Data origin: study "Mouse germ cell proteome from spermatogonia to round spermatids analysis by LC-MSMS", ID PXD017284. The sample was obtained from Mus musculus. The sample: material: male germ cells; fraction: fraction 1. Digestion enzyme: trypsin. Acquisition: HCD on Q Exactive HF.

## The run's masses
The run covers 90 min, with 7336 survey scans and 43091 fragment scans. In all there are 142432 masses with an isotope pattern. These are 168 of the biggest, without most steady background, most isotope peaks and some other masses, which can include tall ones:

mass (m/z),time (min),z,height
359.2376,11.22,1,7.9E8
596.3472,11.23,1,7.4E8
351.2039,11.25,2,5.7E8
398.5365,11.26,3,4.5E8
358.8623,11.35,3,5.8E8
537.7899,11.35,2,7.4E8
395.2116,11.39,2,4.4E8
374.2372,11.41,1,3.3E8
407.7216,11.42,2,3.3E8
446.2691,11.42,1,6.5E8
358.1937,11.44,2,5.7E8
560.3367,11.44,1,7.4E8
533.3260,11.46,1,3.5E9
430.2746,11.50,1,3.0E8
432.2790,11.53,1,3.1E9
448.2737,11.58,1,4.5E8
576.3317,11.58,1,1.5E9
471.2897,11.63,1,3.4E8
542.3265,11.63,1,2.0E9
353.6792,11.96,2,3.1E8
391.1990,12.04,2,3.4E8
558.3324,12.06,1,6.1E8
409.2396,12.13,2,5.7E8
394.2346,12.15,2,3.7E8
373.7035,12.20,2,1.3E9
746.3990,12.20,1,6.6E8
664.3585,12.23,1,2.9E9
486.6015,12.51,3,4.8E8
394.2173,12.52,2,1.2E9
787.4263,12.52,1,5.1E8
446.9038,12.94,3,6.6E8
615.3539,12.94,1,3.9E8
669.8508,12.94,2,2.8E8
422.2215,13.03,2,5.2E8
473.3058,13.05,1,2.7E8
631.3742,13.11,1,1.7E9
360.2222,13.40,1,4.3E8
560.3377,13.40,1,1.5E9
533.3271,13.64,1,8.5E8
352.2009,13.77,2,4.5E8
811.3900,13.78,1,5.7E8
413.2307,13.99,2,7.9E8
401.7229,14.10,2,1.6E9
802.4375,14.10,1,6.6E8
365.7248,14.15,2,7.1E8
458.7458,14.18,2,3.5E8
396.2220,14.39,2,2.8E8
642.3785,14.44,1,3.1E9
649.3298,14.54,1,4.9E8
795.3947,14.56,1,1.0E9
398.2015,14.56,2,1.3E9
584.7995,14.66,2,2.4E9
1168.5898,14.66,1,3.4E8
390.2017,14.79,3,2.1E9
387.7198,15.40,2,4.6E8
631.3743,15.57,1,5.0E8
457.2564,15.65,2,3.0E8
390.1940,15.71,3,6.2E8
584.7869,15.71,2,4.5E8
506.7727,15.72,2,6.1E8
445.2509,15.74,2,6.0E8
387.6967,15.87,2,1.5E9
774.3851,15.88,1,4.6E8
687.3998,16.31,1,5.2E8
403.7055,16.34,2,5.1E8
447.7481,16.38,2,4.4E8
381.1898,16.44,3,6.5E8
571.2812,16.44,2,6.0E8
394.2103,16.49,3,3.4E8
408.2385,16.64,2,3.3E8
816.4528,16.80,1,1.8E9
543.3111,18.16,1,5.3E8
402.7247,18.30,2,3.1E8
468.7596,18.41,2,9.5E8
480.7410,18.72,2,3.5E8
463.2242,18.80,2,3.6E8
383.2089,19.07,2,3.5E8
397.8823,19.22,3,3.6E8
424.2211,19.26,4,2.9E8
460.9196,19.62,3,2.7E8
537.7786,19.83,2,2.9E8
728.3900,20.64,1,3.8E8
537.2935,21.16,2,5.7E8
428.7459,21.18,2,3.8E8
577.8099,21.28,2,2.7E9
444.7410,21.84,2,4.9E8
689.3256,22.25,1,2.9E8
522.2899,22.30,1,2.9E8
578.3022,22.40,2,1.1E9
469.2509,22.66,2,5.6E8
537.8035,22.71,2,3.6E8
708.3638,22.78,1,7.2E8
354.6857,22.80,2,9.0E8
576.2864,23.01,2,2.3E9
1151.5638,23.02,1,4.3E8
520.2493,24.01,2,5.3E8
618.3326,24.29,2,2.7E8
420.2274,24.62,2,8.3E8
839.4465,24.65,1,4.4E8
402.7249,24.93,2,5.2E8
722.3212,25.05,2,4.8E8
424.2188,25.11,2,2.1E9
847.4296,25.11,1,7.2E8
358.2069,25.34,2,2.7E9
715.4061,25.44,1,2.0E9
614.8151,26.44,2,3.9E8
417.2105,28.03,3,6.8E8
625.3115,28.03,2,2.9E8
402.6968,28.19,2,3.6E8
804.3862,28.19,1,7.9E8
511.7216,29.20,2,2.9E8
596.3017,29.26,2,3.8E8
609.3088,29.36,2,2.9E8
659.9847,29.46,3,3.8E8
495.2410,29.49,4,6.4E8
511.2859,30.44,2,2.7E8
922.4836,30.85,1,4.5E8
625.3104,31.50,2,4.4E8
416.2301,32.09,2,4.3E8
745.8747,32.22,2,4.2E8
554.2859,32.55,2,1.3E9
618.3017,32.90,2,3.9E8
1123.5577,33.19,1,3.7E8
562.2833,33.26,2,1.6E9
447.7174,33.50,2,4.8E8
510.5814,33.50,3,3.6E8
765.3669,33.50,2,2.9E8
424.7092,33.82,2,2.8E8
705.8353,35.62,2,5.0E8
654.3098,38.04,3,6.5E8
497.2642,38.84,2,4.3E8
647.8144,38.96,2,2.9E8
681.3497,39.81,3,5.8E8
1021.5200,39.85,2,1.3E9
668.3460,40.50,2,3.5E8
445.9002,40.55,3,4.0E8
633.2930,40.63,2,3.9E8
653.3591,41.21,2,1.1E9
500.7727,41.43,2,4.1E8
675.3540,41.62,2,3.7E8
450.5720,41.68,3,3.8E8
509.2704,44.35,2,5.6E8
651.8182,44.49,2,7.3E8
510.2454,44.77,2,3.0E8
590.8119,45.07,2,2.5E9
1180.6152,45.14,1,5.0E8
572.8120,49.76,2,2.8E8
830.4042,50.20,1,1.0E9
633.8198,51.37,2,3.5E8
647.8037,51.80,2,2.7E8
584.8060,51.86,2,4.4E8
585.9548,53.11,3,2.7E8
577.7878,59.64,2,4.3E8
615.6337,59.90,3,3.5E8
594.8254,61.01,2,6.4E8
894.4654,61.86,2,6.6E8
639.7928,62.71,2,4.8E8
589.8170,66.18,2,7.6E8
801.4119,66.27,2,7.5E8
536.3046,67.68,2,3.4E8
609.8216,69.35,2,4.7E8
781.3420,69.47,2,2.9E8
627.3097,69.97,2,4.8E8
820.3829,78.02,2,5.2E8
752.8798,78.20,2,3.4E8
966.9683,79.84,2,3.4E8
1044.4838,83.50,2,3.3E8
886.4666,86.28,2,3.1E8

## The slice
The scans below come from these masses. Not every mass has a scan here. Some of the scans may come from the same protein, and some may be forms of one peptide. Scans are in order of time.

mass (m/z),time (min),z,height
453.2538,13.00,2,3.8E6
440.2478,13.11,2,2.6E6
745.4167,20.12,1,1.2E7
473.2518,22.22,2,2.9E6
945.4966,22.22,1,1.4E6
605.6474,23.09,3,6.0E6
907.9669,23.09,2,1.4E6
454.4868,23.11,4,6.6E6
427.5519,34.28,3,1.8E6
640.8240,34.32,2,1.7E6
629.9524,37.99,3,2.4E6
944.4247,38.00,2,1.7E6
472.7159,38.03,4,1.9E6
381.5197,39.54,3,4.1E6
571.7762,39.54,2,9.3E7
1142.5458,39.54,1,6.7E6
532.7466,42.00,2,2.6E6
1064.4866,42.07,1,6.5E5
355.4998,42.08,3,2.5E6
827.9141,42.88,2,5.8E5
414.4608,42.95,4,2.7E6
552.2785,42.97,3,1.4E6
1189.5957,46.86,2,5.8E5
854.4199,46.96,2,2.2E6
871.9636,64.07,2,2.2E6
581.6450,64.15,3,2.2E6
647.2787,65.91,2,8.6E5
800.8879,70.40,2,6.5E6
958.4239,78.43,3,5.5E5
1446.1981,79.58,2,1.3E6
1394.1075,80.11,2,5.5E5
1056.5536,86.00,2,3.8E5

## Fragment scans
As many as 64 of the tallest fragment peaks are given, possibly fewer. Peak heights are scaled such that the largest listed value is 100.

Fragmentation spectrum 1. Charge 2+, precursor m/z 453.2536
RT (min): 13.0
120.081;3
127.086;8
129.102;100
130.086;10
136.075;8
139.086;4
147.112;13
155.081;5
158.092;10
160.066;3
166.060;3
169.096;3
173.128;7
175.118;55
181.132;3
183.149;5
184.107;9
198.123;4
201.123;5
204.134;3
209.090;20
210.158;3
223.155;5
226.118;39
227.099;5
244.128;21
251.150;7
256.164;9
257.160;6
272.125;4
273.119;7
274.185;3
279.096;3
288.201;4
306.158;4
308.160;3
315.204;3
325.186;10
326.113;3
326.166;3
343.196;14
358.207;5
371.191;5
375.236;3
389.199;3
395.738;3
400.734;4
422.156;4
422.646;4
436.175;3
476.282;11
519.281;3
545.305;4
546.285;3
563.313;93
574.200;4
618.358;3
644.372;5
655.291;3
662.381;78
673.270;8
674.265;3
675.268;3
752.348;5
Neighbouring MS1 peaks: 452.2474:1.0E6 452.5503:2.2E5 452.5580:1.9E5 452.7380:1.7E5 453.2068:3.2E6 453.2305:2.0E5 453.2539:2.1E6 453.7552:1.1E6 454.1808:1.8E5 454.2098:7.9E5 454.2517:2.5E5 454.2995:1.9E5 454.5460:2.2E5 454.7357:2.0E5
Annotated peaks:
ion	m/z
y1	175.118
y2	274.185
y3	375.236
y4	476.282
y5	563.313
y6	662.381
y7^2+	395.738
b2	244.128
b3	343.196
y1-NH3	158.092
y2-NH3	257.160
y3-NH3	358.207
y5-H2O	545.305
y5-NH3	546.285
y6-H2O	644.372
b2-H2O	226.118
b2-NH3	227.099
b3-H2O	325.186
a3	315.204
int. TV-CO	173.128
int. TV	201.123
int. VSTT	389.199
Possible sequences:
* DKVSTTVR (0.99)

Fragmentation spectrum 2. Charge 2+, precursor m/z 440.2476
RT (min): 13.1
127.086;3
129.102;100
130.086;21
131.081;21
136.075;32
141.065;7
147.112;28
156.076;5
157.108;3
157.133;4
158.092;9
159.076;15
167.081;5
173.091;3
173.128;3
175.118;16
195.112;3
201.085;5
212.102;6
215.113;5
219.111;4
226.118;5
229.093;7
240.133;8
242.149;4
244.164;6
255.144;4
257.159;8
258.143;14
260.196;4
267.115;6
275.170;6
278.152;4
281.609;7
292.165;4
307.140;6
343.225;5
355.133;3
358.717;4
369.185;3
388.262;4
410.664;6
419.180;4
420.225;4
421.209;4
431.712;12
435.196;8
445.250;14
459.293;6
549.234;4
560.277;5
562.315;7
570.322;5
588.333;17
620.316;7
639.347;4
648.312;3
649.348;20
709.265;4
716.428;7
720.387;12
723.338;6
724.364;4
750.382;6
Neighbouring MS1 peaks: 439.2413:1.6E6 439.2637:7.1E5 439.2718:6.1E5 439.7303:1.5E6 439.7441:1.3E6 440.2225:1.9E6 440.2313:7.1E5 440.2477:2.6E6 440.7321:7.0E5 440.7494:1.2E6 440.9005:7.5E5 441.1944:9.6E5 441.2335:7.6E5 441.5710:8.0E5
Annotated peaks:
ion	m/z
y1	147.112
y2	275.170
y4	459.293
y5	588.333
y6	716.428
y6^2+	358.717
b2	292.165
b3	421.209
y1-H2O	129.102
y1-NH3	130.086
y2-H2O	257.159
y2-NH3	258.143
y5-H2O	570.322
Imm-Y	136.075
Possible sequences:
* YKEAIQK (0.99)

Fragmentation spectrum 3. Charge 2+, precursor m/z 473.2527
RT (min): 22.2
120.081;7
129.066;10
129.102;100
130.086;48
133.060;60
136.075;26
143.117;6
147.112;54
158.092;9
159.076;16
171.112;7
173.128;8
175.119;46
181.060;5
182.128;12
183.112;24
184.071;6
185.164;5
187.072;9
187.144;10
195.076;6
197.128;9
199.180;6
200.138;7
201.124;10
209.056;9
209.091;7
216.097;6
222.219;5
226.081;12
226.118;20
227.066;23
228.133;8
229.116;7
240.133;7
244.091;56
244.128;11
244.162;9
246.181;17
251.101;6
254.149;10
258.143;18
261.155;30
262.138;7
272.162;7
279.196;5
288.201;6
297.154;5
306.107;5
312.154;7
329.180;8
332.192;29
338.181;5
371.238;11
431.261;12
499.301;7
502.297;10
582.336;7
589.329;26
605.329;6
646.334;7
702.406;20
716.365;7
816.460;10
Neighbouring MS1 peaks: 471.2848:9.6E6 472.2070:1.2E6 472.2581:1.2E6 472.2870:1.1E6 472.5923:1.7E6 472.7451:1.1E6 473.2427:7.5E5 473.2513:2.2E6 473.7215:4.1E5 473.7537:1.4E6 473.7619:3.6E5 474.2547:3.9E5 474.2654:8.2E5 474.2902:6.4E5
Annotated peaks:
ion	m/z
y1	147.112
y2	261.155
y3	332.192
y4	431.261
y5	502.297
y6	589.329
y7	702.406
b2	244.091
y1-H2O	129.102
y1-NH3	130.086
y2-NH3	244.128
b2-H2O	226.081
b2-NH3	227.066
a2	216.097
a3	329.180
int. SAV-H2O	240.133
int. LSA-H2O	254.149
int. SAV	258.143
int. LSA	272.162
Possible sequences:
* DQLSAVANK (0.99)

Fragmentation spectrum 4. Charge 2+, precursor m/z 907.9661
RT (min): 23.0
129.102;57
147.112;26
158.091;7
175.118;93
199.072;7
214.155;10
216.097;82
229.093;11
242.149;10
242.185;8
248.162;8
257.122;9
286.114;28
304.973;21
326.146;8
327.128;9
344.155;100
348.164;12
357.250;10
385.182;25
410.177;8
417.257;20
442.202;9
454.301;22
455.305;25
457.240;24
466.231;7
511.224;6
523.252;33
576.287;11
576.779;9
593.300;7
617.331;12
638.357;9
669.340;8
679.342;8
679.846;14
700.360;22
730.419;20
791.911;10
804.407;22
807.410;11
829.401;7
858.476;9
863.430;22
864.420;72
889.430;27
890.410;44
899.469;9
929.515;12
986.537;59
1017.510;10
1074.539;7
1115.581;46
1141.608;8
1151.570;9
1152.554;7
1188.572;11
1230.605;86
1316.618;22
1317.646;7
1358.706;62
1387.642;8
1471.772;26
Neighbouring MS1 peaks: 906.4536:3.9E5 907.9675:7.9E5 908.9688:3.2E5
Annotated peaks:
ion	m/z
y1	175.118
y3	417.257
y5	617.331
y6	730.419
y7	858.476
y8	929.515
y9	986.537
y10	1115.581
y11	1230.605
y12	1358.706
y12^2+	679.846
y13	1471.772
b2	216.097
b3	344.155
b4	457.240
b6	700.360
b7	829.401
y1-NH3	158.091
y14-NH3^2+	791.911
b2-NH3	199.072
b3-H2O	326.146
b3-NH3	327.128
int. QL-CO	214.155
int. QL	242.149
int. LK	242.185
int. QQ	257.122
Possible sequences:
* SQQLKDEGAQLAENKR (0.99)

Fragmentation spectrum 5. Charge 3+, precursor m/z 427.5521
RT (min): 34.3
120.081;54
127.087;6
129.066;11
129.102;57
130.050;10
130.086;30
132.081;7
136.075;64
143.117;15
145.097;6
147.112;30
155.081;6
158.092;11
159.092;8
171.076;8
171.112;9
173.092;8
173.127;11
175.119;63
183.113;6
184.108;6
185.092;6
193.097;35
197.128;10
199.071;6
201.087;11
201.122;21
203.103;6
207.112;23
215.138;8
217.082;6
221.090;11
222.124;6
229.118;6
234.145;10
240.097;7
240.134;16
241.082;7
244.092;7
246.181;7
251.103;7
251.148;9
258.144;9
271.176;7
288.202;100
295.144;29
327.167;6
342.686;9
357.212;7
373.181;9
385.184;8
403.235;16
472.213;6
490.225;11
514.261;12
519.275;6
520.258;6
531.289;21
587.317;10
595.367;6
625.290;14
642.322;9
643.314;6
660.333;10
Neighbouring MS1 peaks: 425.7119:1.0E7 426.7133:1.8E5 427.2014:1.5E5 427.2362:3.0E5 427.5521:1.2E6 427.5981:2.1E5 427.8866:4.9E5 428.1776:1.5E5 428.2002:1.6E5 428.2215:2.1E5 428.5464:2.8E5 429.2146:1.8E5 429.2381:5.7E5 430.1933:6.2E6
Annotated peaks:
ion	m/z
y1	175.119
y2	288.202
y3	403.235
y4	531.289
y5	660.333
b2	258.144
y1-NH3	158.092
y2-NH3	271.176
y4-NH3	514.261
y5-H2O	642.322
y5-NH3	643.314
b2-H2O	240.134
b4-H2O	490.225
Imm-Y	136.075
Possible sequences:
* EKYSLEQDIR (0.99)

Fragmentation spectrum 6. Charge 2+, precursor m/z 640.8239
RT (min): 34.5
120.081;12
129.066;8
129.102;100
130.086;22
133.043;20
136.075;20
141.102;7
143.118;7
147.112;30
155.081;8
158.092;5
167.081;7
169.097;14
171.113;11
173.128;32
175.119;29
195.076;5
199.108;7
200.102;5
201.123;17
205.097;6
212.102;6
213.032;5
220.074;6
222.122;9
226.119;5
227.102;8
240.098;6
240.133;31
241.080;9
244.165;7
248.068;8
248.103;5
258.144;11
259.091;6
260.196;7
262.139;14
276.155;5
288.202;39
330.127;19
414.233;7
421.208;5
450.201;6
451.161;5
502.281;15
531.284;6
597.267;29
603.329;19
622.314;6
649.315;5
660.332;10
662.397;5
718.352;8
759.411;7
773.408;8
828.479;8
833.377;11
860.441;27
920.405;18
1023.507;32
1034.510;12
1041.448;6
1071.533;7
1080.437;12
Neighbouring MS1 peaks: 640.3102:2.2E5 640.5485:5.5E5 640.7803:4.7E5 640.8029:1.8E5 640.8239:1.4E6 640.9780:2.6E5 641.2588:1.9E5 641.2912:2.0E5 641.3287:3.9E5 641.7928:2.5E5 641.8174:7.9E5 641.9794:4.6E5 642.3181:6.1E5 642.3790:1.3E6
The same neutral mass as scan 5, in a different charge state and at about the same time. The peaks in common include that scan's b2, y1, y2, y4 and y5.
Annotated peaks:
ion	m/z
y1	175.119
y2	288.202
y4	531.284
y5	660.332
y6	773.408
y7	860.441
y8	1023.507
b2	258.144
b3	421.208
y1-NH3	158.092
b2-H2O	240.133
Imm-Y	136.075
Possible sequences:
* EKYSLEQDIR (0.99)
Probably mixed in: SLC[+57.0215]SDDTPMVR, 2+, precursor 640.78. Ions: b2 201.123, y4 502.281, y5 603.329, y6 718.352, y7 833.377, y8 920.405, y9 1080.437

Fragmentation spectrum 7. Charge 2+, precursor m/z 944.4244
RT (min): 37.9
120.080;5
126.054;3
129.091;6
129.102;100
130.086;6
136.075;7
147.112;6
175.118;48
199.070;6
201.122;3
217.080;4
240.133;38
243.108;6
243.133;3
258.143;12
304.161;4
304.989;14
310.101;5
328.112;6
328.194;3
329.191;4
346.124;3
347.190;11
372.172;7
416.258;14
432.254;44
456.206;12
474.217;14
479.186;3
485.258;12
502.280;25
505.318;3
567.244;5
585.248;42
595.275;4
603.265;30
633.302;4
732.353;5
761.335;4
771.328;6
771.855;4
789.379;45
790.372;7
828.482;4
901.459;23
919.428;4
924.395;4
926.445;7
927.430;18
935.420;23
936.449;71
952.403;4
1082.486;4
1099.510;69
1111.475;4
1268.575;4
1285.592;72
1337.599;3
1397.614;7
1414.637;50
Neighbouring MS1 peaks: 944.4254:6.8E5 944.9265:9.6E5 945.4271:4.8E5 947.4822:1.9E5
Annotated peaks:
ion	m/z
y1	175.118
y2	304.161
y3	432.254
y6	732.353
y7	789.379
y8	936.449
y9	1099.510
y10	1285.592
y11	1414.637
b2	217.080
b3	346.124
b4	474.217
b5	603.265
b7	952.403
y8-NH3	919.428
y9-NH3	1082.486
y10-NH3	1268.575
y11-NH3	1397.614
b2-H2O	199.070
b3-H2O	328.112
b4-H2O	456.206
b5-H2O	585.248
b6-H2O	771.328
precursor-H2O^2+	935.420
int. EK-H2O	240.133
int. GNA	243.108
int. EK	258.143
Imm-F	120.080
Imm-Y	136.075
Possible sequences:
* ESEKEWYFGNADKER (0.99)

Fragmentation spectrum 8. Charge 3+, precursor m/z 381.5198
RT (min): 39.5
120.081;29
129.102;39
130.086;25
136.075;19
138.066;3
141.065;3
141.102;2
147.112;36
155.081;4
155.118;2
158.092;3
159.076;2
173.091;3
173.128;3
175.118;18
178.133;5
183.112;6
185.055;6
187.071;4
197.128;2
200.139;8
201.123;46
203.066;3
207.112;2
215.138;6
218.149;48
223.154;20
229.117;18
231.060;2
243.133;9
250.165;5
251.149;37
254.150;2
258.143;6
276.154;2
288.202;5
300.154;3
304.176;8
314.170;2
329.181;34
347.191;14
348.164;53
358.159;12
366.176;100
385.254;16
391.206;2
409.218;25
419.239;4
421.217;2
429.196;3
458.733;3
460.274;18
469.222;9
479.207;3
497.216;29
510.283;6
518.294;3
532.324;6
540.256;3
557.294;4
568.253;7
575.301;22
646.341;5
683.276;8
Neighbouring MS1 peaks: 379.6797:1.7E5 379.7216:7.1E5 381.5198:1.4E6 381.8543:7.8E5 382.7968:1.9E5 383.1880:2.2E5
Annotated peaks:
ion	m/z
y1	147.112
y2	218.149
y3	347.191
y4	460.274
y5	575.301
y6	646.341
b2	251.149
b3	366.176
b4	497.216
b5	568.253
b6	683.276
y1-H2O	129.102
y1-NH3	130.086
y2-H2O	200.139
y2-NH3	201.123
y3-H2O	329.181
y5-H2O	557.294
b3-H2O	348.164
b4-H2O	479.207
a2	223.154
a4	469.222
a5	540.256
int. AD-CO	159.076
int. AD	187.071
int. LE-CO	215.138
int. LD	229.117
int. LE	243.133
int. ADL	300.154
int. LEA	314.170
int. DLE	358.159
int. ADLE	429.196
Possible sequences:
* HLDMADLEAK (0.99)

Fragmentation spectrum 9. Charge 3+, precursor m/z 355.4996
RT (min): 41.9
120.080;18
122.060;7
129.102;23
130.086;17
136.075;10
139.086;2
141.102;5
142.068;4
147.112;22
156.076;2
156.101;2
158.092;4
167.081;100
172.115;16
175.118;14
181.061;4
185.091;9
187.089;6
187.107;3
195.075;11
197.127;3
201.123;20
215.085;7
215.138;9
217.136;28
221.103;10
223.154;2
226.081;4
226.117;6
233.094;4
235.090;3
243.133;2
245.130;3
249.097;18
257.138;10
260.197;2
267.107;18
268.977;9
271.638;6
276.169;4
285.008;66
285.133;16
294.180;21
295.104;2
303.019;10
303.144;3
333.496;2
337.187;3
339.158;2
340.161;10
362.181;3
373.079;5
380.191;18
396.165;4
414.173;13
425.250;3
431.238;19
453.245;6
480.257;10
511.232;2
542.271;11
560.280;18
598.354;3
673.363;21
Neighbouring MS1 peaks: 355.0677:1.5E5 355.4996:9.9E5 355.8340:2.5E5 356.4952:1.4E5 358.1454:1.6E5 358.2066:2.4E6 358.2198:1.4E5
Annotated peaks:
ion	m/z
y1	147.112
y2	294.180
y3	431.238
y4	560.280
y5	673.363
y5^2+	337.187
y1-H2O	129.102
y1-NH3	130.086
y2-H2O	276.169
y4-H2O	542.271
y4-H2O^2+	271.638
a2	233.094
int. LEH-H2O	362.181
int. LEH	380.191
int. EHF-H2O	396.165
int. EHF	414.173
int. MLEH	511.232
Imm-F	120.080
Possible sequences:
* EMMLEHFK (0.99)

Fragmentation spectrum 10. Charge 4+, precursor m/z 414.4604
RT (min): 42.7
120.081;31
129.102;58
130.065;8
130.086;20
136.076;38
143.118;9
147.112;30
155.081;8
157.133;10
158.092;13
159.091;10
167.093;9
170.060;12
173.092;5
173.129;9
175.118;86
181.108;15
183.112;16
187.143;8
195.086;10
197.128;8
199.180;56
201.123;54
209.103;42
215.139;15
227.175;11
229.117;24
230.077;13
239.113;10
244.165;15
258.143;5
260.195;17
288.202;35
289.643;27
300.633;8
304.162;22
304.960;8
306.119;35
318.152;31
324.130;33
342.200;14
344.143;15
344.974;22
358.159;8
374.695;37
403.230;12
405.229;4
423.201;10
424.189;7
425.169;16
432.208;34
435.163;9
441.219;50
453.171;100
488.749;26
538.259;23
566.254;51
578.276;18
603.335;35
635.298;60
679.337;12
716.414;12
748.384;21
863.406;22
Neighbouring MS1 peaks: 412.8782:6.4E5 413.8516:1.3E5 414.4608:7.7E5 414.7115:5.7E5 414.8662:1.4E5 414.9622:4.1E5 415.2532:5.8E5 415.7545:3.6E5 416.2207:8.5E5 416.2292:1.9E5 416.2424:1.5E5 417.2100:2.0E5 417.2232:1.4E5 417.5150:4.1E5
Annotated peaks:
ion	m/z
y1	175.118
y2	304.162
y3	441.219
y4	578.276
y4^2+	289.643
y5	635.298
y5^2+	318.152
y6	748.384
y6^2+	374.695
y7	863.406
y7^2+	432.208
y8^2+	488.749
b2	209.103
b3	324.130
b4	453.171
b5	566.254
b6	679.337
y1-NH3	158.092
y3-NH3	424.189
y7-H2O^2+	423.201
b3-H2O	306.119
b4-H2O	435.163
a2	181.108
a5	538.259
int. GH-CO	167.093
int. GH	195.086
int. IL-CO	199.180
int. LD-CO	201.123
int. IL	227.175
int. LD	229.117
int. LLD	342.200
int. DEI	358.159
Possible sequences:
* HADEILLDLGHHER (0.99)

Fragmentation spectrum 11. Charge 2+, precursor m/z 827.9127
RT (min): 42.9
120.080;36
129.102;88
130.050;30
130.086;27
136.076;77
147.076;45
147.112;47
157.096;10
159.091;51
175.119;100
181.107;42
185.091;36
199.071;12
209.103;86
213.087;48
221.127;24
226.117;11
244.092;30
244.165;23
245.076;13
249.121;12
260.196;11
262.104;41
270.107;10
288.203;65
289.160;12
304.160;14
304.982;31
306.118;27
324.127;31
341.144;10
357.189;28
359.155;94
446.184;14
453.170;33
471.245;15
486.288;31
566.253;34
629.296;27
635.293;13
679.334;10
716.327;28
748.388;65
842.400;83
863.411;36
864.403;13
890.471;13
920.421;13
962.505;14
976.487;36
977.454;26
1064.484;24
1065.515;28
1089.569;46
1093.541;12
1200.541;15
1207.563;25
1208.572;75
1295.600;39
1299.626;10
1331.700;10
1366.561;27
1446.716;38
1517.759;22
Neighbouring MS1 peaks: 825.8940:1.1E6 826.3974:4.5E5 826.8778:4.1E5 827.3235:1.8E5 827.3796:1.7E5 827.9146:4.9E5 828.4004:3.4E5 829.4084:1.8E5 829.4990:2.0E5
Same neutral mass as scan 10, in a different charge state and at about the same time. Recurring here: that scan's b4, b5, b6, y1, y2, y5, y6 and y7.
Annotated peaks:
ion	m/z
y1	175.119
y2	304.160
y5	635.293
y6	748.388
y7	863.411
y8	976.487
y9	1089.569
y11	1331.700
y12	1446.716
y13	1517.759
b2	209.103
b3	324.127
b4	453.170
b5	566.253
b6	679.334
b3-H2O	306.118
a2	181.107
int. DEIL	471.245
Possible sequences:
* HADEILLDLGHHER (0.99)

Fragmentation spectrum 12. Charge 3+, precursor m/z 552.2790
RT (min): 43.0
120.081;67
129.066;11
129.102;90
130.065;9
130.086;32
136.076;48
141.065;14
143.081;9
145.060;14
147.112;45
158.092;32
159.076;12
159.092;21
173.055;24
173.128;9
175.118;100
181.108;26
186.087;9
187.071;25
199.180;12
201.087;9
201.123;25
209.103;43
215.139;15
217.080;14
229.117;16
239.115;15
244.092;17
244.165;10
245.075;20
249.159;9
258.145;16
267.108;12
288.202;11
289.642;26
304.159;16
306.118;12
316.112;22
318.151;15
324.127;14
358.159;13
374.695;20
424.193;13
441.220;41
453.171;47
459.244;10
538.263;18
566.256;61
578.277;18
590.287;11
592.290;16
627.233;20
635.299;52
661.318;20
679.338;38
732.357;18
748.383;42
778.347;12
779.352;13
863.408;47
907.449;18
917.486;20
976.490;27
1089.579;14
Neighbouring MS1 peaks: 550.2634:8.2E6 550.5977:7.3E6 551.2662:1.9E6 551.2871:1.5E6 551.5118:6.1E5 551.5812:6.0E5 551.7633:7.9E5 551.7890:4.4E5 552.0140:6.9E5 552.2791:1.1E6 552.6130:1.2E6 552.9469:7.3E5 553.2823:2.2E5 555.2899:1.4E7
The same neutral mass as scan 10, in a different charge state and at about the same time. Recurring here: scan 10's y3, y4, y4^2+, y5, y5^2+, y6, y6^2+ and y7.
Annotated peaks:
ion	m/z
y1	175.118
y2	304.159
y3	441.220
y4	578.277
y4^2+	289.642
y5	635.299
y5^2+	318.151
y6	748.383
y6^2+	374.695
y7	863.408
y8	976.490
y9	1089.579
b2	209.103
b3	324.127
b4	453.171
b5	566.256
b6	679.338
b8	907.449
y1-NH3	158.092
y3-NH3	424.193
b3-H2O	306.118
a2	181.108
a5	538.263
int. AD-CO	159.076
int. AD	187.071
int. LD-CO	201.123
int. DE-CO	217.080
int. LD	229.117
int. HE-CO	239.115
int. DE	245.075
int. HE	267.108
int. ADE	316.112
int. DEI	358.159
Possible sequences:
* HADEILLDLGHHER (0.99)

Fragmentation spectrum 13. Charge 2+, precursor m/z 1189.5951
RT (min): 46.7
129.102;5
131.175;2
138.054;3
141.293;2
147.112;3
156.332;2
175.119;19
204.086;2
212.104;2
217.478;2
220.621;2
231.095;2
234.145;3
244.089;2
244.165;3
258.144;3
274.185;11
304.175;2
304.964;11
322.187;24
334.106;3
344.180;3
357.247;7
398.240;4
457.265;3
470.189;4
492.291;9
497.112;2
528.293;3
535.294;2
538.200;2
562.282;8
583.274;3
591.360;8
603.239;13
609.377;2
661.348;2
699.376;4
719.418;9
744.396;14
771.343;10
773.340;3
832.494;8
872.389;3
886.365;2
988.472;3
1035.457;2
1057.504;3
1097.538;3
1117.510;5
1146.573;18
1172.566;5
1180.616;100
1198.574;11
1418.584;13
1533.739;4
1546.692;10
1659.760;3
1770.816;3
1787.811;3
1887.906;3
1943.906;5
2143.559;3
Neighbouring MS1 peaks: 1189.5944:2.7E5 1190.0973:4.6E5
Annotated peaks:
ion	m/z
y1	175.119
y2	274.185
y6	744.396
y8	988.472
y9	1117.510
y12	1418.584
y13	1546.692
y14	1659.760
y15	1787.811
y17	1943.906
y19^2+	1097.538
b3	322.187
b5	492.291
b6	591.360
b7	719.418
b8	832.494
y15-NH3	1770.816
b3-H2O	304.175
precursor-H2O^2+	1180.616
int. LGVQ	398.240
Possible sequences:
* LAHLGVQIKGEDEEDNNLEVR (0.99)

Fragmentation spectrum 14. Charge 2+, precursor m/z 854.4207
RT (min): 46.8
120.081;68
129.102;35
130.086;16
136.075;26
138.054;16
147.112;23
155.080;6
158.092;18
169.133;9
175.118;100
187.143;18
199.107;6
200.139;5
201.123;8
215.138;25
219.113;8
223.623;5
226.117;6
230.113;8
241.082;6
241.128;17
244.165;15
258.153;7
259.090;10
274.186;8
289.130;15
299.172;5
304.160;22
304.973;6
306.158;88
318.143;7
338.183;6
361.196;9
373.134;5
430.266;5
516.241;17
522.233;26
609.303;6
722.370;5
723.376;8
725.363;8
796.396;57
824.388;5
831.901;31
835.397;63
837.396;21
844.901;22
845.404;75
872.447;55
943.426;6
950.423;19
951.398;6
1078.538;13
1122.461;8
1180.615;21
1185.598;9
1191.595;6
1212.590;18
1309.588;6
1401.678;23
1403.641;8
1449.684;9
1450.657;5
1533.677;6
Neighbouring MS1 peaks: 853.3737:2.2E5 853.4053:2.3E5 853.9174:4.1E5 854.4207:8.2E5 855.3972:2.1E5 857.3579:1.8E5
Annotated peaks:
ion	m/z
y1	175.118
y2	306.158
y4	522.233
y7	835.397
y8	950.423
y10	1191.595
y12	1449.684
b2	258.153
b4	516.241
b7	872.447
b10	1185.598
b12	1401.678
y1-NH3	158.092
y2-NH3	289.130
b2-NH3	241.128
precursor-H2O^2+	844.901
precursor-NH3^2+	845.404
int. EE-H2O	241.082
int. EE	259.090
Possible sequences:
* TREELKDALESEMR with an M+1 precursor (0.99)

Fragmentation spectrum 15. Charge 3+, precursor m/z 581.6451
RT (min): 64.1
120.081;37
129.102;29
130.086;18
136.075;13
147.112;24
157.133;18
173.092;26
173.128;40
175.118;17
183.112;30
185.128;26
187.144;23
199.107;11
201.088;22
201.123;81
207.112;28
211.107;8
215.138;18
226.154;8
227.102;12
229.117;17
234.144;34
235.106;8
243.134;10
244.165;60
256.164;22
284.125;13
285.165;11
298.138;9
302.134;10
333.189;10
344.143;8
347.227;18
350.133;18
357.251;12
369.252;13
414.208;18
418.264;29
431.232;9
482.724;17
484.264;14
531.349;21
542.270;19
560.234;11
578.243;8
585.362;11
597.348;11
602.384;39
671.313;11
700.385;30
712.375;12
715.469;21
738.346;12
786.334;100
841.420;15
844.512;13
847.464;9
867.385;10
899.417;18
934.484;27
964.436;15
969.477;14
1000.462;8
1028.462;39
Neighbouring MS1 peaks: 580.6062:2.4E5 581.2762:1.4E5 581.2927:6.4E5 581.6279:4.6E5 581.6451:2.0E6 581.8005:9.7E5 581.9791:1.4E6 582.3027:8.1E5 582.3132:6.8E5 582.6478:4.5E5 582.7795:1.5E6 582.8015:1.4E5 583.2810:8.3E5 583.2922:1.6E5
Annotated peaks:
ion	m/z
y1	147.112
y2	234.144
y3	347.227
y4	418.264
y5	531.349
y6	602.384
y7	715.469
y8	844.512
b2	285.165
b3	414.208
b4	542.270
b5	671.313
b6	786.334
b7	899.417
b8	1028.462
y1-H2O	129.102
y1-NH3	130.086
y4-NH3^2+	201.123
y6-NH3	585.362
a8	1000.462
int. AIA	256.164
Possible sequences:
* RQEQEDLELAIALSK (0.99)
Probably mixed in: EVSFDVELPK, 2+, precursor 581.80. Ions: b2 229.117, y2 244.165, y3 357.251, b5 578.243, y6 700.385, y8 934.484

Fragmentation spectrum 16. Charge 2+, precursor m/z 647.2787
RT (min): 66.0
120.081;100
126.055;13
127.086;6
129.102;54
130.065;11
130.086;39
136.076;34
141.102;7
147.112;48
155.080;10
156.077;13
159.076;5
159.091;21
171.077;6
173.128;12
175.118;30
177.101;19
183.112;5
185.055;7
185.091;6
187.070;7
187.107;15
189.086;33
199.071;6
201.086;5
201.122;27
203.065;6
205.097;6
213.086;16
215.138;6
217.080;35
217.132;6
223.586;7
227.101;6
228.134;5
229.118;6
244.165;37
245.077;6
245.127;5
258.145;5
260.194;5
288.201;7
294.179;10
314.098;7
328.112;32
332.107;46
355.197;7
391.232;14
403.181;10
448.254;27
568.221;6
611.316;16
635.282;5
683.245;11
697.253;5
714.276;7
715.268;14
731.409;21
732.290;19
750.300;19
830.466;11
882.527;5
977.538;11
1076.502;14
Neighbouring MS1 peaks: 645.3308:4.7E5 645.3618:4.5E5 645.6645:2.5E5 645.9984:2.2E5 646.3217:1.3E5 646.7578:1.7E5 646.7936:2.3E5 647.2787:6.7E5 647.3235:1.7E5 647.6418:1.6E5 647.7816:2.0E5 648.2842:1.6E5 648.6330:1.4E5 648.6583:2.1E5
Annotated peaks:
ion	m/z
y1	147.112
y2	294.179
y3	391.232
y4	448.254
y5	611.316
y6	750.300
b2	217.080
b3	332.107
b6	683.245
y1-H2O	129.102
y1-NH3	130.086
y6-H2O	732.290
b2-H2O	199.071
b3-H2O	314.098
a2	189.086
int. GP-CO	127.086
int. GP	155.080
int. PF-CO	217.132
int. ED	245.077
int. PF	245.127
Imm-F	120.081
Imm-Y	136.076
Possible sequences:
* SEDVLDYGPFK and an aluminium ion in place of three protons (+23.958 Da), position not fixed by the fragments (0.90)

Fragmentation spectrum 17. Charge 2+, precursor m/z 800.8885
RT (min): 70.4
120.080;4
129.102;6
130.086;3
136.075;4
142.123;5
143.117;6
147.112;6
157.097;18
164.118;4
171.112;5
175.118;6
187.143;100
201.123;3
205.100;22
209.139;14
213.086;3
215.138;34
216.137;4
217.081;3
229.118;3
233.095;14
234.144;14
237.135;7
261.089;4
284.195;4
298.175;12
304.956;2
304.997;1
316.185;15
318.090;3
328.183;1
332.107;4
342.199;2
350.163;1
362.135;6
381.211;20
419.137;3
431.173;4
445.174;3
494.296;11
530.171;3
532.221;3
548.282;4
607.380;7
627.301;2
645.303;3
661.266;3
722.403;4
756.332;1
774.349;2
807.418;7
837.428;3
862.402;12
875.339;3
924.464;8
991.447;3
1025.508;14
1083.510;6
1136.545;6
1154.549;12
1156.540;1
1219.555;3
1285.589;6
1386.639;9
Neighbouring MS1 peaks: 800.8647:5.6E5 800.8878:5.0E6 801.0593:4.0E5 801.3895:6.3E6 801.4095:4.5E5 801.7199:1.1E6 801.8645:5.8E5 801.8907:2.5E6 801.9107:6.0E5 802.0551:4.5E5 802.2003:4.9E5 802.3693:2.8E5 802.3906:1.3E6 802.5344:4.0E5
Annotated peaks:
ion	m/z
y1	147.112
y2	234.144
y3	381.211
y4	494.296
y5	607.380
y6	722.403
y7	837.428
y8	924.464
y9	1025.508
y10	1154.549
y11	1285.589
y12	1386.639
b2	215.138
b3	316.185
y1-H2O	129.102
y1-NH3	130.086
y2-H2O	216.137
y10-H2O	1136.545
b3-H2O	298.175
a2	187.143
int. DL-CO	201.123
int. TM-CO	205.100
int. DL	229.118
int. TM	233.095
int. ME	261.089
int. SDD	318.090
int. DLL	342.199
int. TME	362.135
int. TSDD	419.137
int. SDDL	431.173
Imm-F	120.080
Possible sequences:
* TITMETSDDLLFSK (0.99)
Probably mixed in: AVLVDLEPGTMDSVR, 2+, precursor 801.41. Ions: b2 171.112, y1 175.118, b3 284.195, y8 862.402, y9 991.447, y11 1219.555

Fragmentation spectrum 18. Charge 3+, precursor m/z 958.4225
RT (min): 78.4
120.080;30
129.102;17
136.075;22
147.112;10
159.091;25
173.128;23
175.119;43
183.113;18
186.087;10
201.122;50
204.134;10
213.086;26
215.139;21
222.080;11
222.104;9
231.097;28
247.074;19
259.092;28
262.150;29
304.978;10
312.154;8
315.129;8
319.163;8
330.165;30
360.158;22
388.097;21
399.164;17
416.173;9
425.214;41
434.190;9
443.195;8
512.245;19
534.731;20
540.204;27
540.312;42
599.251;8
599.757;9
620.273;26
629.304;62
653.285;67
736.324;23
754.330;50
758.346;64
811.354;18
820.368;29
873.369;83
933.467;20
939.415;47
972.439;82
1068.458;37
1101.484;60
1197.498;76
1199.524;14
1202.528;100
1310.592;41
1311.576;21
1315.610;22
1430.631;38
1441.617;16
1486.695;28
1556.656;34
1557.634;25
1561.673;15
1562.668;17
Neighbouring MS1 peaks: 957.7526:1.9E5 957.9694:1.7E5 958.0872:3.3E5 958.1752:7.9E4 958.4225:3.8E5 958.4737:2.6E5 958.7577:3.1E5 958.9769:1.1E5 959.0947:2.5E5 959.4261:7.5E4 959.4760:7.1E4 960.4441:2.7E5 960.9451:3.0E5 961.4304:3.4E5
Annotated peaks:
ion	m/z
y1	175.119
y2	262.150
y3	425.214
y5	629.304
y6	758.346
y7	873.369
y8	972.439
y9	1101.484
y10	1202.528
y11	1315.610
y12	1430.631
y13	1561.673
b5	540.204
b6	653.285
b7	754.330
b8	811.354
b9	939.415
b10	1068.458
b10^2+	534.731
b11	1197.498
b11^2+	599.251
b12	1310.592
b13	1441.617
b14	1556.656
b7-H2O	736.324
int. GQ	186.087
int. TE-H2O	213.086
int. LT	215.139
int. TE	231.097
int. MD	247.074
int. EE	259.092
int. DIT-H2O	312.154
int. GQE	315.129
int. DIT	330.165
int. LMD	360.158
int. TGQE	416.173
Imm-F	120.080
Imm-Y	136.075
b11^2+ isotope	599.757
y13 isotope	1562.668
Possible sequences:
* HGDTELTGQEELMDITEVDEGFYSR with an M+2 precursor (0.99)

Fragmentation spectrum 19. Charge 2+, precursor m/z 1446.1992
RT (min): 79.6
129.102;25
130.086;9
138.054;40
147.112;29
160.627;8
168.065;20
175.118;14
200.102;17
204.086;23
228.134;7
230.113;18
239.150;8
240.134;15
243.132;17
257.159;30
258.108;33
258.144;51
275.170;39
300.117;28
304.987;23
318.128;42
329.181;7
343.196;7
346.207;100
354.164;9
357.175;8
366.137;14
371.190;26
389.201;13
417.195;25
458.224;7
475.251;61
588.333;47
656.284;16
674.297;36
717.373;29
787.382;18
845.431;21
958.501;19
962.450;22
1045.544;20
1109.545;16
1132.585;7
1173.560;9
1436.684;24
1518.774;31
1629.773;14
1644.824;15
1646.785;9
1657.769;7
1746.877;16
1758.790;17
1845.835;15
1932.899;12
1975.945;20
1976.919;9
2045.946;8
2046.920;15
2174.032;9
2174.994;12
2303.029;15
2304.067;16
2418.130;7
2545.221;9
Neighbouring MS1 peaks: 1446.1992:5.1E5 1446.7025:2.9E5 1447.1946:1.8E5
Annotated peaks:
ion	m/z
y1	147.112
y2	275.170
y3	346.207
y4	475.251
y5	588.333
y6	717.373
y7	845.431
y9	1045.544
y10	1132.585
y13	1518.774
y15	1746.877
y17	1975.945
y20^2+	1173.560
b3	318.128
b4	417.195
b6	674.297
b7	787.382
b14	1657.769
b15	1758.790
b16	1845.835
b17	1932.899
b18	2045.946
b19	2174.032
b20	2303.029
b22	2545.221
y1-H2O	129.102
y1-NH3	130.086
y2-H2O	257.159
y2-NH3	258.144
y3-NH3	329.181
y4-NH3	458.224
b3-H2O	300.117
b6-H2O	656.284
a4	389.201
a14	1629.773
precursor-H2O^2+	1436.684
int. AQ	200.102
int. VQ	228.134
int. QE-CO	230.113
int. EL	243.132
int. QE	258.108
int. EVQ	357.175
int. QEL	371.190
Possible sequences:
* TSEVQELQNDLDRETSSLQELEAQK with an M+1 precursor (0.99)

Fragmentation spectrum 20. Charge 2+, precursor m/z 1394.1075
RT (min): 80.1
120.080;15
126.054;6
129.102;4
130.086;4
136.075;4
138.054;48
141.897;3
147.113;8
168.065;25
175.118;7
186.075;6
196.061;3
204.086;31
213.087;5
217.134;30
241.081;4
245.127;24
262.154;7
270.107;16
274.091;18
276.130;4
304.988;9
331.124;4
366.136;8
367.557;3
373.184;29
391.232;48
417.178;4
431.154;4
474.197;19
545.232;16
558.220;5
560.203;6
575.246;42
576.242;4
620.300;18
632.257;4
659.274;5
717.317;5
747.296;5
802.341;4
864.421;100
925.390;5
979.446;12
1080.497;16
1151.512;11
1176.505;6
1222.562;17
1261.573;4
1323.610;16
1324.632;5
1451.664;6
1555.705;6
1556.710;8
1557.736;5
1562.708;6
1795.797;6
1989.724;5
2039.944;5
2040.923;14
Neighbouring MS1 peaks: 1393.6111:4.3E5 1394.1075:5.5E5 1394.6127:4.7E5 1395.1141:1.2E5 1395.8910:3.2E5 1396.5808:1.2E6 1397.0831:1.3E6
Annotated peaks:
ion	m/z
y1	147.113
y3	391.232
y6	620.300
y8	864.421
y9	979.446
y10	1080.497
y11	1151.512
y12	1222.562
y13	1323.610
y14	1451.664
y17	1795.797
y19	2039.944
b3	270.107
b4	417.178
b5	545.232
b6	632.257
b7	747.296
y1-H2O	129.102
y1-NH3	130.086
y15-NH3	1562.708
y22-H2O^2+	1176.505
int. DP	213.087
int. PF-CO	217.134
int. PF	245.127
int. QSD	331.124
int. PFQ	373.184
int. PFGGD	474.197
int. PFQSD	575.246
int. PFSEQQ	717.317
Imm-F	120.080
Possible sequences:
* GDPFQSDPFSEQQTAATDPFGGDPFK with an M+1 precursor (0.99)

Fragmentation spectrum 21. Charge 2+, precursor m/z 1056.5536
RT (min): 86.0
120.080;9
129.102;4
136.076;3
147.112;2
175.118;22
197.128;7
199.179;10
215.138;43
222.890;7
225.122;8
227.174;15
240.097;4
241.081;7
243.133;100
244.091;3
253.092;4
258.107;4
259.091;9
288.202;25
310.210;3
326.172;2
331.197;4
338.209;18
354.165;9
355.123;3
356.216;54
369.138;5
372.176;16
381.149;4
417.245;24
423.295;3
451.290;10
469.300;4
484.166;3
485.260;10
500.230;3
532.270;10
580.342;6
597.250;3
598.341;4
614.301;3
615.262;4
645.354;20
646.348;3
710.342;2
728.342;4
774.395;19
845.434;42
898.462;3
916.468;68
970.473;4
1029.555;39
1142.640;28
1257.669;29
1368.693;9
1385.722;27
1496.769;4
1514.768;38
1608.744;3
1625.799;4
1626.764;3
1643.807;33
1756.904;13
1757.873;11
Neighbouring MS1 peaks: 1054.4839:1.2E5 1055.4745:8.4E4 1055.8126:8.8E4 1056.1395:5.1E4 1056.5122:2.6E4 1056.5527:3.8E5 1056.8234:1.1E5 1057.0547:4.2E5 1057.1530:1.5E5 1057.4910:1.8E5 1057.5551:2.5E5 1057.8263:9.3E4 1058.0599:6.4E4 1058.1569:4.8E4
Annotated peaks:
ion	m/z
y1	175.118
y2	288.202
y3	417.245
y4	532.270
y5	645.354
y6	774.395
y7	845.434
y8	916.468
y9	1029.555
y10	1142.640
y11	1257.669
y12	1385.722
y13	1514.768
y14	1643.807
y15	1756.904
b2	243.133
b3	356.216
b4	469.300
b5	598.341
b8	970.473
y8-H2O	898.462
y12-NH3	1368.693
y14-H2O	1625.799
b2-H2O	225.122
b3-H2O	338.209
b4-H2O	451.290
a2	215.138
int. LL-CO	199.179
int. LL	227.174
int. EQ-H2O	240.097
int. EE-H2O	241.081
int. QD	244.091
int. EQ	258.107
int. EE	259.091
int. LEE-H2O	354.165
int. LEE	372.176
int. LLEE	485.260
int. LEEQ	500.230
Possible sequences:
* ELLLEEQDLLAAELDELR (0.99)

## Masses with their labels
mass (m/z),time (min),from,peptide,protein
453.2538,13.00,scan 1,DKVSTTVR,Dnajc13
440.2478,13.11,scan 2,YKEAIQK,Ttc33
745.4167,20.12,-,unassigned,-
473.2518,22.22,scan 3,DQLSAVANK,Commd9
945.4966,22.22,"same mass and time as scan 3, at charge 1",DQLSAVANK,Commd9
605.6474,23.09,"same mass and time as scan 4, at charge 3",SQQLKDEGAQLAENKR,Ttc33
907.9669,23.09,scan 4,SQQLKDEGAQLAENKR,Ttc33
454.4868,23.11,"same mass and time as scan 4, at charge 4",SQQLKDEGAQLAENKR,Ttc33
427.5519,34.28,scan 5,EKYSLEQDIR,Eps15l1
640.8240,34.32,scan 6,EKYSLEQDIR,Eps15l1
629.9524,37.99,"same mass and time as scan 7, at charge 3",ESEKEWYFGNADKER,Dnajc13
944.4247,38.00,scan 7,ESEKEWYFGNADKER,Dnajc13
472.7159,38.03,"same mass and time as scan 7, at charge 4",ESEKEWYFGNADKER,Dnajc13
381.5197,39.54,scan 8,HLDMADLEAK,Gcat
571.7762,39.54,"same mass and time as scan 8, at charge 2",HLDMADLEAK,Gcat
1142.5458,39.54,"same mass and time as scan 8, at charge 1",HLDMADLEAK,Gcat
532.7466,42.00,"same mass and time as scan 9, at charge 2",EMMLEHFK,Dnajc13
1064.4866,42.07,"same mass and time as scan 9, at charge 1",EMMLEHFK,Dnajc13
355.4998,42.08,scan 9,EMMLEHFK,Dnajc13
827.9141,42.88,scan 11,HADEILLDLGHHER,Fut8
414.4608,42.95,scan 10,HADEILLDLGHHER,Fut8
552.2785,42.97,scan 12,HADEILLDLGHHER,Fut8
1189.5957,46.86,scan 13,LAHLGVQIKGEDEEDNNLEVR,Rpn1
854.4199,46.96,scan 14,TREELKDALESEMR with an M+1 precursor,Dnajc13
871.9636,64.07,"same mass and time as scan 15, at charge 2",RQEQEDLELAIALSK,Eps15l1
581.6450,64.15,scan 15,RQEQEDLELAIALSK,Eps15l1
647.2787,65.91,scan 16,"SEDVLDYGPFK and an aluminium ion in place of three protons (+23.958 Da), position not fixed by the fragments",Rpn1
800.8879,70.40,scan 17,TITMETSDDLLFSK,Dnajc13
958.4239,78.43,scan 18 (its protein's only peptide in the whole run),HGDTELTGQEELMDITEVDEGFYSR with an M+2 precursor,Hycc1 (rests on one peptide)
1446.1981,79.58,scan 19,TSEVQELQNDLDRETSSLQELEAQK with an M+1 precursor,Eps15l1
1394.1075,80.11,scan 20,GDPFQSDPFSEQQTAATDPFGGDPFK with an M+1 precursor,Eps15l1
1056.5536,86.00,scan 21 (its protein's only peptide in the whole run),ELLLEEQDLLAAELDELR,Tchp (rests on one peptide)

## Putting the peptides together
- Scans 1, 7, 9, 14 and 17: 5 peptides of DnaJ heat shock protein family (Hsp40) member C13 (Dnajc13, D4AFX7). These scans cover residues 785-798, 976-990, 1406-1419 and 1941-1956 of its 2248 residues.
- Scans 2 and 4: 2 peptides of Tetratricopeptide repeat protein 33 (Ttc33, Q9D6K7). These scans cover residues 59-81 of its 262 residues.
- Scans 5, 6, 15, 19 and 20: 4 peptides of Epidermal growth factor receptor substrate 15-like 1 (Eps15l1, Q60902). These scans cover residues 397-406, 416-440, 637-662 and 888-902 of its 907 residues.
- Scans 13 and 16: 2 peptides of Dolichyl-diphosphooligosaccharide--protein glycosyltransferase subunit 1 (Rpn1, Q91YQ5). These scans cover residues 82-102 and 195-205 of its 608 residues.